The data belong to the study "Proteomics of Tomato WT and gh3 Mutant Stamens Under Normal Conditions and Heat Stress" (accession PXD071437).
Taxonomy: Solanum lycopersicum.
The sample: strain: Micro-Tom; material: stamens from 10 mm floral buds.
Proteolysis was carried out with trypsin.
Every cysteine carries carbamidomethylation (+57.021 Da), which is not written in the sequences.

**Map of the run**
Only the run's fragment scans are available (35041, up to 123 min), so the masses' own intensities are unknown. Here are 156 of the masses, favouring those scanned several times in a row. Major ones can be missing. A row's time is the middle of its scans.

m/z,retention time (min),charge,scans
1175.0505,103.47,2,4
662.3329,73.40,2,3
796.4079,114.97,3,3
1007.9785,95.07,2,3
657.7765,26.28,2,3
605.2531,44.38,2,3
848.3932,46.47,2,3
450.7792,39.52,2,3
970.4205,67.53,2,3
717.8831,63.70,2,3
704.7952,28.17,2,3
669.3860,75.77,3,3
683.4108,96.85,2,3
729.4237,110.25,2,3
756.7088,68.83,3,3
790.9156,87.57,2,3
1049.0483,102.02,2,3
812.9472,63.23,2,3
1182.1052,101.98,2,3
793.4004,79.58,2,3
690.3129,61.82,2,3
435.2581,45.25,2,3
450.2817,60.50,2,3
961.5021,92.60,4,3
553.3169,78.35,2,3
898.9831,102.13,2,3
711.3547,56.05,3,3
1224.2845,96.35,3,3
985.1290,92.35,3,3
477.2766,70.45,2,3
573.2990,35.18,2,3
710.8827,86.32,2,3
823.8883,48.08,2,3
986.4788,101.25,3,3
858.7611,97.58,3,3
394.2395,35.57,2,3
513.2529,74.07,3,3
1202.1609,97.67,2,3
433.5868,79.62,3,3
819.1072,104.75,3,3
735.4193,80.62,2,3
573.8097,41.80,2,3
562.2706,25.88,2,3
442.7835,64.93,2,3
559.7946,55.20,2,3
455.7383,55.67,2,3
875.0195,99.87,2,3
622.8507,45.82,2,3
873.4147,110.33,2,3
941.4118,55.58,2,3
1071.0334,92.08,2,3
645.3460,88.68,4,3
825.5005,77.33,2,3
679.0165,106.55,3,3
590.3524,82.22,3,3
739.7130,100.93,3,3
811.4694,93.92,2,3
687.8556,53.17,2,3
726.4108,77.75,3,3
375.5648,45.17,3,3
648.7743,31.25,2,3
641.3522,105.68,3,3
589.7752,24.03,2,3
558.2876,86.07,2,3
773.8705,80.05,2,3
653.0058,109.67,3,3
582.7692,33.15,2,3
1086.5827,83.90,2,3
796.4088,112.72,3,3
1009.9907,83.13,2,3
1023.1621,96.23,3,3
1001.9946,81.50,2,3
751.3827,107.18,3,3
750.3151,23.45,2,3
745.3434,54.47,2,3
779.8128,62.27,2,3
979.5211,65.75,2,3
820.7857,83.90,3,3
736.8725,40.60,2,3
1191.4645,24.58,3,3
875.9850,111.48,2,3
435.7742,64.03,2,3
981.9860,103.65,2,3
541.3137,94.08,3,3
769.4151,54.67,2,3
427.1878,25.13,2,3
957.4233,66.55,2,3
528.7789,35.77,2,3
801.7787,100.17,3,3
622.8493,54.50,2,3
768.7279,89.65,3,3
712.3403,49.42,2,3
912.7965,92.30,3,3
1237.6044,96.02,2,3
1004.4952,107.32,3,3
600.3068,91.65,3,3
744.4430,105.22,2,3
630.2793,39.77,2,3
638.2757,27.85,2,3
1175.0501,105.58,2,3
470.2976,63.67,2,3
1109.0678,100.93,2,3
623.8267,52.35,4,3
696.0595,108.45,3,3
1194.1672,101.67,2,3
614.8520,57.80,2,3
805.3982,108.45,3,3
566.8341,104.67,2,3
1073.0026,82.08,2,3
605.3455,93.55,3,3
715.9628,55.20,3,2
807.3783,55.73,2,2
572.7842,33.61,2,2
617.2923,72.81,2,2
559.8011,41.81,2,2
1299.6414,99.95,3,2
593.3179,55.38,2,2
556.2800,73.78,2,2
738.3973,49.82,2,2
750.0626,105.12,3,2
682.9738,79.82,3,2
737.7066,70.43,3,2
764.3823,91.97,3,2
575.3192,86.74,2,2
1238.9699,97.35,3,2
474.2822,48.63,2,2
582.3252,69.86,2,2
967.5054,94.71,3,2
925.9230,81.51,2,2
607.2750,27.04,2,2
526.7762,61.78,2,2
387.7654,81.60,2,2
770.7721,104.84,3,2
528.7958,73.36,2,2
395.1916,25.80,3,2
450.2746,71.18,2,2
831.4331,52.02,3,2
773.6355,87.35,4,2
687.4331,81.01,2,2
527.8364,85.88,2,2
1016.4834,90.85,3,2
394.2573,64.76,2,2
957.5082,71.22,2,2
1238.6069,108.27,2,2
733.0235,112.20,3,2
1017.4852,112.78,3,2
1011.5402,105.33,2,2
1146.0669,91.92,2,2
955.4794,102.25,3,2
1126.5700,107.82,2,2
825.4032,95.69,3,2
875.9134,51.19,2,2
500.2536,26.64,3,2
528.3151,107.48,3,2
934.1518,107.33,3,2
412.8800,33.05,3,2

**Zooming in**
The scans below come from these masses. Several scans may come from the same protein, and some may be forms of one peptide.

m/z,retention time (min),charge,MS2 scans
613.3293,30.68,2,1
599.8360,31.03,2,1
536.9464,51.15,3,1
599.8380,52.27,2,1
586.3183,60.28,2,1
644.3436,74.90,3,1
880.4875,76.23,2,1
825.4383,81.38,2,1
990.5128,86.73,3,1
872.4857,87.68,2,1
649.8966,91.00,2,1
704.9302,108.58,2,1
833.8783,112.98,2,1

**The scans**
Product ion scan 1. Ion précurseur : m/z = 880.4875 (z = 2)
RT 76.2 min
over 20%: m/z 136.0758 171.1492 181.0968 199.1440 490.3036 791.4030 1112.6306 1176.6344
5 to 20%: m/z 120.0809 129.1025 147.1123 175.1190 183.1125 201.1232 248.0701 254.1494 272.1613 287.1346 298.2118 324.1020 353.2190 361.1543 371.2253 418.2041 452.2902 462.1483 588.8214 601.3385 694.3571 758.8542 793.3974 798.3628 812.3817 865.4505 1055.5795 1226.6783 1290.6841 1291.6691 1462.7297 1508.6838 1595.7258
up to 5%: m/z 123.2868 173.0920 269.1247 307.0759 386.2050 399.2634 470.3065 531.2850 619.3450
Ranking:
#1 VVVTANPTIM[+15.9949]VEPFVK (99%)
Source protein: Phospholipid/glycerol acyltransferase domain-containing protein (LOC101254424, A0A3Q7F5E5)
Explained peaks:
147.11	y1
490.30	y4
619.35	y5
865.45	y7
1176.63	y10
588.82	y10++
1290.68	y11
199.14	b2
298.21	b3
399.26	b4
129.10	y1-H2O
601.34	y5-H2O
531.29	y9-H2O++
1112.63	y10-CH4SO
1226.68	y11-CH4SO
452.29	b5-H2O
171.15	a2
254.15	internal-VTA-H2O
269.12	internal-TAN-H2O
272.16	internal-VTA
287.13	internal-TAN
386.21	internal-VTAN
120.08	immonium F

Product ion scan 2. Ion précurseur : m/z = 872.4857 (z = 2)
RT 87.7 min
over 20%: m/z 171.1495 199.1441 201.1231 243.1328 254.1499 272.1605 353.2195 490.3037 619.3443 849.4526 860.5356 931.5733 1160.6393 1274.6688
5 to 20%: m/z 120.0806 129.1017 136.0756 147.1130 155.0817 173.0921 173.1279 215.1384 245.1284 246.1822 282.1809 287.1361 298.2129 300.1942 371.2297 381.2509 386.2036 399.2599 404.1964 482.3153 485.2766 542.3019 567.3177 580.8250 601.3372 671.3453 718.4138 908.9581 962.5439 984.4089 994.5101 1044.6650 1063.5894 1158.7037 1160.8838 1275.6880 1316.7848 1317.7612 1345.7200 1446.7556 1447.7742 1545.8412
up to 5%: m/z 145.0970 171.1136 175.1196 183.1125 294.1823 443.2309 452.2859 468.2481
Relative to scan 1, this peptide measures about 16.00 Da lighter. Shared peaks include that scan's b2, b3, b4, y1, y4 and y5. Moved by the same mass, divided by the ion's charge: that scan's y7 to 849.45, y10 to 1160.64, y10++ to 580.83, y11 to 1274.67.
Ranking:
#1 VVVTANPTIMVEPFVK (99%)
Source protein: Phospholipid/glycerol acyltransferase domain-containing protein (LOC101254424, A0A3Q7F5E5)
Explained peaks:
147.11	y1
246.18	y2
490.30	y4
619.34	y5
718.41	y6
849.45	y7
962.54	y8
1063.59	y9
1160.64	y10
580.83	y10++
1274.67	y11
1345.72	y12
1446.76	y13
1545.84	y14
199.14	b2
298.21	b3
399.26	b4
129.10	y1-H2O
601.34	y5-H2O
381.25	b4-H2O
452.29	b5-H2O
567.32	b6-NH3
171.15	a2
145.10	internal-TA-CO
155.08	internal-TA-H2O
173.09	internal-TA
173.13	internal-VT-CO
183.11	internal-VT-H2O
201.12	internal-VT
215.14	internal-TI
245.13	internal-PF
254.15	internal-VTA-H2O
272.16	internal-VTA
282.18	internal-VVT-H2O
287.14	internal-TAN
300.19	internal-VVT
371.23	internal-VVTA
386.20	internal-VTAN
443.23	internal-PTIM
542.30	internal-PTIMV
671.35	internal-PTIMVE
120.08	immonium F

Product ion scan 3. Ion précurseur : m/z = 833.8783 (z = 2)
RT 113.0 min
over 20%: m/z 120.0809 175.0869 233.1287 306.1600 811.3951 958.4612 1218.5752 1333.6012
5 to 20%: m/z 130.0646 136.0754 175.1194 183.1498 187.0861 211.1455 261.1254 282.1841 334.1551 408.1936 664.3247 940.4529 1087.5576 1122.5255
Ranking:
#1 FWDPYFFFMNPR (99%)
Source protein: Phospholipid/glycerol acyltransferase domain-containing protein (LOC101254424, A0A3Q7F5E5)
Explained peaks:
175.12	y1
664.32	y5
811.40	y6
958.46	y7
1218.58	y9
1333.60	y10
334.16	b2
306.16	a2
233.13	internal-PY-CO
261.13	internal-PY
408.19	internal-PYF
120.08	immonium F
136.08	immonium Y

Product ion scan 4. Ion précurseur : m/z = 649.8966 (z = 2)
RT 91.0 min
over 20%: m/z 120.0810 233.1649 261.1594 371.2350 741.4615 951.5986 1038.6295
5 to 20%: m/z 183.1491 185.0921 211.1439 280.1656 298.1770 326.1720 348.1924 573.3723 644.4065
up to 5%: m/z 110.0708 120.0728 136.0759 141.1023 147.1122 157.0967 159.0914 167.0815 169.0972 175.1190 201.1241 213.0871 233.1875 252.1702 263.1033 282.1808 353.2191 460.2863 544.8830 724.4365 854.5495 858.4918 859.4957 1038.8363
Ranking:
#1 FLSPIPAIALTR (99%)
Source protein: Phospholipid/glycerol acyltransferase domain-containing protein (LOC101254424, A0A3Q7F5E5)
Explained peaks:
175.12	y1
460.29	y4
573.37	y5
644.41	y6
741.46	y7
371.24	y7++
854.55	y8
951.60	y9
1038.63	y10
261.16	b2
348.19	b3
724.44	y7-NH3
233.16	a2
141.10	internal-PA-CO
157.10	internal-SP-CO
167.08	internal-SP-H2O
169.10	internal-PA
183.15	internal-PI-CO
185.09	internal-SP
201.12	internal-LS
211.14	internal-PI
280.17	internal-LSP-H2O
282.18	internal-IPA
298.18	internal-LSP
353.22	internal-PAIA
120.08	immonium F

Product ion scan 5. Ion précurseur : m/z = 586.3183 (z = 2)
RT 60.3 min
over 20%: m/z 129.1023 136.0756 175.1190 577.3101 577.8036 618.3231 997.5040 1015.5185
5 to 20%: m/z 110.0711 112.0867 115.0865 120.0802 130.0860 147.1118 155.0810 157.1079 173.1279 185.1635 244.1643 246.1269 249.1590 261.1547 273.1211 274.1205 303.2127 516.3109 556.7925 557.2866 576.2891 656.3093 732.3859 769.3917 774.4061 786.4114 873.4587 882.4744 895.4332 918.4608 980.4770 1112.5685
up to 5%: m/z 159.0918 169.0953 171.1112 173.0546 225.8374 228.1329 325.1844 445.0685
Ranking:
#1 RPWSELLDR (90%)
Source protein: PRA1 family protein (LOC101266253, A0A3Q7HZM8)
Explained peaks:
175.12	y1
516.31	y4
732.39	y6
918.46	y7
1015.52	y8
656.31	b5
769.39	b6
882.47	b7
997.50	b8
157.11	y1-H2O
273.12	y2-NH3
980.48	b8-NH3
577.31	precursor-H2O++
577.80	precursor-NH3++
112.09	immonium R-NH3
159.09	immonium W

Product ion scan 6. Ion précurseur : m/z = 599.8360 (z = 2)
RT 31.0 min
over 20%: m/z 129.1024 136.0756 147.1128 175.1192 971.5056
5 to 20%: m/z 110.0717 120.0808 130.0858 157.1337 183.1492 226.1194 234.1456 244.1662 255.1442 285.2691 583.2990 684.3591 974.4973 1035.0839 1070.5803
Ranking:
#1 KVSTVTYSVSK (99%)
Source protein: Phospholipid/glycerol acyltransferase domain-containing protein (LOC101254424, A0A3Q7F5E5)
Explained peaks:
147.11	y1
234.15	y2
684.36	y6
971.51	y9
1070.58	y10
129.10	y1-H2O
130.09	y1-NH3
136.08	immonium Y

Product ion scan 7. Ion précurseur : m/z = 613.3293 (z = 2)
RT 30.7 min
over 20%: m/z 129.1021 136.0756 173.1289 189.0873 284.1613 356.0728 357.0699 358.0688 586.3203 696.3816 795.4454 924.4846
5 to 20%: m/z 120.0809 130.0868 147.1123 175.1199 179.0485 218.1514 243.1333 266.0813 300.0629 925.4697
Ranking:
#1 TSIEVANHVQK (99%)
Source protein: Phospholipid/glycerol acyltransferase domain-containing protein (LOC101254424, A0A3Q7F5E5)
Explained peaks:
147.11	y1
696.38	y6
795.45	y7
924.48	y8
189.09	b2
129.10	y1-H2O
130.09	y1-NH3
284.16	b3-H2O

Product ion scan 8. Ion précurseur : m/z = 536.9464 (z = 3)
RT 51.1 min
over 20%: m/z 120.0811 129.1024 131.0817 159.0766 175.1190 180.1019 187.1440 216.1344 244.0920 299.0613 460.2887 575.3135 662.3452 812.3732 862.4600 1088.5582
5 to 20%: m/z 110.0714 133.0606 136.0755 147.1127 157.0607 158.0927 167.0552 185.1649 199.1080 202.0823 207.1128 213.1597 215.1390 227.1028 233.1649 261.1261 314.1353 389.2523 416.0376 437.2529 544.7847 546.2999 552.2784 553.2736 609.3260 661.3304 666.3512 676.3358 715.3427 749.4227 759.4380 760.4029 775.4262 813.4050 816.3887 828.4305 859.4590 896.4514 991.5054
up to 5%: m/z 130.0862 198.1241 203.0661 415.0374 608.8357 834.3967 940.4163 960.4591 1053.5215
Ranking:
#1 SAFSKPESISDATLR (99%)
Source protein: PRA1 family protein (LOC101266253, A0A3Q7HZM8)
Explained peaks:
175.12	y1
389.25	y3
460.29	y4
575.31	y5
662.35	y6
775.43	y7
862.46	y8
991.51	y9
1088.56	y10
544.78	y10++
608.84	y11++
159.08	b2
834.40	b8
158.09	y1-NH3
816.39	b8-H2O
131.08	a2
187.14	internal-TL-CO
198.12	internal-SK-H2O
199.11	internal-PE-CO
203.07	internal-SD
215.14	internal-TL
216.13	internal-SK
227.10	internal-PE
314.14	internal-PES
120.08	immonium F

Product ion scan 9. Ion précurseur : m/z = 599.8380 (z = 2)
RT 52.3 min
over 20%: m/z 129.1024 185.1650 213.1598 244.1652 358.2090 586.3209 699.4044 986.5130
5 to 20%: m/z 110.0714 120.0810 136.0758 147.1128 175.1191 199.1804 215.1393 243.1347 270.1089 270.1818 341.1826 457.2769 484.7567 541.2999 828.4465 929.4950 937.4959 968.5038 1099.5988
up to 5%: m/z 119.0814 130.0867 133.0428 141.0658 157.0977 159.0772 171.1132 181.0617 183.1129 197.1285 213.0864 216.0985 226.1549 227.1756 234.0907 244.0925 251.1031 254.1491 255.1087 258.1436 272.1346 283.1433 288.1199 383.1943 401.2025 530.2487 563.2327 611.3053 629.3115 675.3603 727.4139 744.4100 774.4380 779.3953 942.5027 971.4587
Ranking:
#1 VLGTEIEVNPK (99%)
Source protein: Phospholipid/glycerol acyltransferase domain-containing protein (LOC101254424, A0A3Q7F5E5)
Explained peaks:
147.11	y1
244.17	y2
358.21	y3
457.28	y4
586.32	y5
699.40	y6
828.45	y7
929.50	y8
986.51	y9
1099.60	y10
213.16	b2
270.18	b3
129.10	y1-H2O
130.09	y1-NH3
226.15	y2-H2O
341.18	y3-NH3
968.50	y9-H2O
484.76	y9-H2O++
541.30	y10-H2O++
937.50	b9-H2O
185.17	a2
141.07	internal-GT-H2O
159.08	internal-GT
171.11	internal-LG
215.14	internal-EI-CO
243.13	internal-EI
270.11	internal-GTE-H2O
288.12	internal-GTE
401.20	internal-LGTE

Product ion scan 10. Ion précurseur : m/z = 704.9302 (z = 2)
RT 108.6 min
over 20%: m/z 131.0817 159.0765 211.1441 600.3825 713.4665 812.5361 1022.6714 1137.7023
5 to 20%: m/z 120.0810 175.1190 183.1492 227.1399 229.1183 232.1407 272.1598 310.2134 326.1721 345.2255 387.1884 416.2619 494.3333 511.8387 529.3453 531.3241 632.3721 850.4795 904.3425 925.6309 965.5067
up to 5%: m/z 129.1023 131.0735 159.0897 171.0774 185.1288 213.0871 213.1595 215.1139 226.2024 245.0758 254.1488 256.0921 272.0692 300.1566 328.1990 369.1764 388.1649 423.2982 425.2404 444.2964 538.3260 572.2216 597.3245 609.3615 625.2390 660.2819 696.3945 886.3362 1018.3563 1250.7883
Ranking:
#1 SALDPIVIAIALGR (99%)
Source protein: Phospholipid/glycerol acyltransferase domain-containing protein (LOC101254424, A0A3Q7F5E5)
Explained peaks:
175.12	y1
232.14	y2
345.23	y3
416.26	y4
529.35	y5
600.38	y6
713.47	y7
812.54	y8
1022.67	y10
511.84	y10++
1137.70	y11
1250.79	y12
159.08	b2
272.16	b3
387.19	b4
597.32	b6
696.39	b7
215.11	y2-NH3
328.20	y3-NH3
254.15	b3-H2O
369.18	b4-H2O
131.08	a2
183.15	internal-PI-CO
185.13	internal-AL
211.14	internal-PI
213.09	internal-DP
213.16	internal-IV
229.12	internal-LD
300.16	internal-ALD
310.21	internal-PIV
326.17	internal-LDP
423.30	internal-PIVI
425.24	internal-DPIV
494.33	internal-PIVIA
Another precursor seems to contribute: QCVNSAEDMIDFATSVLGR, charge 3, m/z 704.99; its peaks: b3 388.16, y4 444.30, y5 531.32, y6 632.37, b6 660.28, y8 850.48, b8 904.34, y9 965.51

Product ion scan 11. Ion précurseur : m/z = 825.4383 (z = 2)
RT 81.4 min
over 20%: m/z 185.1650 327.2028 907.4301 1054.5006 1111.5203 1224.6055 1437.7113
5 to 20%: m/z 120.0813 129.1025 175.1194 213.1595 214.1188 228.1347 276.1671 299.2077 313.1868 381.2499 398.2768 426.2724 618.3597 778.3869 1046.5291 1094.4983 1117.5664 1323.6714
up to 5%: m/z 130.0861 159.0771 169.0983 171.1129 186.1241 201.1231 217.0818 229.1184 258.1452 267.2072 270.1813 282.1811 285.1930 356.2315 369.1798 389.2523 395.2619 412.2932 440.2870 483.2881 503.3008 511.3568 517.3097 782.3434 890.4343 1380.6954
Ranking:
#1 VLGGVLGFECTQLTR (99%)
Source protein: Phospholipid/glycerol acyltransferase domain-containing protein (LOC101254424, A0A3Q7F5E5)
Explained peaks:
175.12	y1
276.17	y2
389.25	y3
517.31	y4
618.36	y5
778.39	y6
907.43	y7
1054.50	y8
1111.52	y9
1224.61	y10
1323.67	y11
1380.70	y12
1437.71	y13
213.16	b2
270.18	b3
327.20	b4
426.27	b5
1094.50	y9-NH3
185.17	a2
299.21	a4
398.28	a5
171.11	internal-LG
214.12	internal-GGV
228.13	internal-LGG
120.08	immonium F

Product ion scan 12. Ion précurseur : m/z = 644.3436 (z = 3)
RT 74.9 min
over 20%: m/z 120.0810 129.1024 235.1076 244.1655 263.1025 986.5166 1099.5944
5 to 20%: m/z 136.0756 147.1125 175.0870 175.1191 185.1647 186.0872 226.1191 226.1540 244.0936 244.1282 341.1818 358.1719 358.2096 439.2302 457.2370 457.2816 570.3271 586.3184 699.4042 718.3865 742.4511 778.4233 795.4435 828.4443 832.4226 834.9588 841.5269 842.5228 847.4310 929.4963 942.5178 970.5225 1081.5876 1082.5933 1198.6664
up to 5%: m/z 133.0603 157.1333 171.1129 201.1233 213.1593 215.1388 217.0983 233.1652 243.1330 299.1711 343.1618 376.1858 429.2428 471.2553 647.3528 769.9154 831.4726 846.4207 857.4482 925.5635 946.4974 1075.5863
Against scan 9, the neutral mass is about 732.35 Da heavier. Recurring here: that scan's y3, y4, y5, y6, y7, y8, y9 and y10.
Ranking:
#1 DFLGGDKVLGTEIEVNPK (99%)
Source protein: Phospholipid/glycerol acyltransferase domain-containing protein (LOC101254424, A0A3Q7F5E5)
Explained peaks:
147.11	y1
244.17	y2
358.21	y3
457.28	y4
586.32	y5
699.40	y6
828.44	y7
929.50	y8
986.52	y9
1099.59	y10
1198.67	y11
778.42	y15++
834.96	y16++
263.10	b2
376.19	b3
832.42	b8
129.10	y1-H2O
226.15	y2-H2O
341.18	y3-NH3
1081.59	y10-H2O
769.92	y15-NH3++
358.17	b3-H2O
235.11	a2
171.11	internal-LG
185.16	internal-VL-CO
213.16	internal-VL
215.14	internal-EI-CO
243.13	internal-EI
244.13	internal-DK
343.16	internal-EVN
120.08	immonium F
1082.59	y10-H2O iso1

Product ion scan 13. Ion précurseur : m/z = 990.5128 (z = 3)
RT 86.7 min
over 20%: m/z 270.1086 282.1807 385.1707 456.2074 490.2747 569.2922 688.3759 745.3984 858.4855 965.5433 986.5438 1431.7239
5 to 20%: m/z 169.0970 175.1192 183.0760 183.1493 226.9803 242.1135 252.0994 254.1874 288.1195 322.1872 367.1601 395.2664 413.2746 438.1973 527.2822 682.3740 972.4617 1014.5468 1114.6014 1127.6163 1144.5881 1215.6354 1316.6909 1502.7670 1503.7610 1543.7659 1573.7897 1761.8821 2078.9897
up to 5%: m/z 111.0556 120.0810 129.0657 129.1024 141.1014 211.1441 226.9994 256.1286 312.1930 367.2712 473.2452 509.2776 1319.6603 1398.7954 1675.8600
Ranking:
#1 [+42.0106]-ASSPAILPITSQSTAADTTQQIGPTPAFR (99%)
Source protein: PRA1 family protein (LOC101266253, A0A3Q7HZM8)
Explained peaks:
175.12	y1
322.19	y2
490.27	y4
688.38	y6
745.40	y7
858.49	y8
986.54	y9
1114.60	y10
1215.64	y11
1316.69	y12
1431.72	y13
1502.77	y14
1573.79	y15
1761.88	y17
1144.59	y22++
288.12	b3
385.17	b4
456.21	b5
569.29	b6
682.37	b7
473.25	y4-NH3
183.08	b2-H2O
270.11	b3-H2O
367.16	b4-H2O
438.20	b5-H2O
141.10	internal-PA-CO
169.10	internal-PA
183.15	internal-LP-CO
211.14	internal-LP
256.13	internal-SPA
282.18	internal-PAI
312.19	internal-PIT
395.27	internal-PAIL
527.28	internal-PITSQ
120.08	immonium F
1503.76	y14 iso1

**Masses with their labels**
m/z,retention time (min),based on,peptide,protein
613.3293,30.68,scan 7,TSIEVANHVQK,Phospholipid/glycerol acyltransferase domain-containing protein (A0A3Q7F5E5)
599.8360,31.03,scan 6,KVSTVTYSVSK,Phospholipid/glycerol acyltransferase domain-containing protein (A0A3Q7F5E5)
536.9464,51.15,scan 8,SAFSKPESISDATLR,PRA1 family protein (A0A3Q7HZM8)
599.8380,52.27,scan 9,VLGTEIEVNPK,Phospholipid/glycerol acyltransferase domain-containing protein (A0A3Q7F5E5)
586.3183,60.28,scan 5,RPWSELLDR,PRA1 family protein (A0A3Q7HZM8)
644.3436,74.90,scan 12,DFLGGDKVLGTEIEVNPK,Phospholipid/glycerol acyltransferase domain-containing protein (A0A3Q7F5E5)
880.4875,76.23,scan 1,VVVTANPTIM[+15.9949]VEPFVK,Phospholipid/glycerol acyltransferase domain-containing protein (A0A3Q7F5E5)
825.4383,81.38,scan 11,VLGGVLGFECTQLTR,Phospholipid/glycerol acyltransferase domain-containing protein (A0A3Q7F5E5)
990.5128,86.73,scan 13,[+42.0106]-ASSPAILPITSQSTAADTTQQIGPTPAFR,PRA1 family protein (A0A3Q7HZM8)
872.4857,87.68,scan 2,VVVTANPTIMVEPFVK,Phospholipid/glycerol acyltransferase domain-containing protein (A0A3Q7F5E5)
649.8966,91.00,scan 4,FLSPIPAIALTR,Phospholipid/glycerol acyltransferase domain-containing protein (A0A3Q7F5E5)
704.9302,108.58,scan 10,SALDPIVIAIALGR,Phospholipid/glycerol acyltransferase domain-containing protein (A0A3Q7F5E5)
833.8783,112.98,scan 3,FWDPYFFFMNPR,Phospholipid/glycerol acyltransferase domain-containing protein (A0A3Q7F5E5)

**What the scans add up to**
- Scans 1, 2, 3, 4, 6, 7, 9, 10, 11 and 12: 9 peptides of Phospholipid/glycerol acyltransferase domain-containing protein (LOC101254424, A0A3Q7F5E5). These scans cover residues 127-160, 314-338, 342-353, 421-432 and 454-479 of its 501 residues.
- Scans 5, 8 and 13: 3 peptides of PRA1 family protein (LOC101266253, A0A3Q7HZM8). These scans cover residues 2-30 and 48-71 of its 217 residues.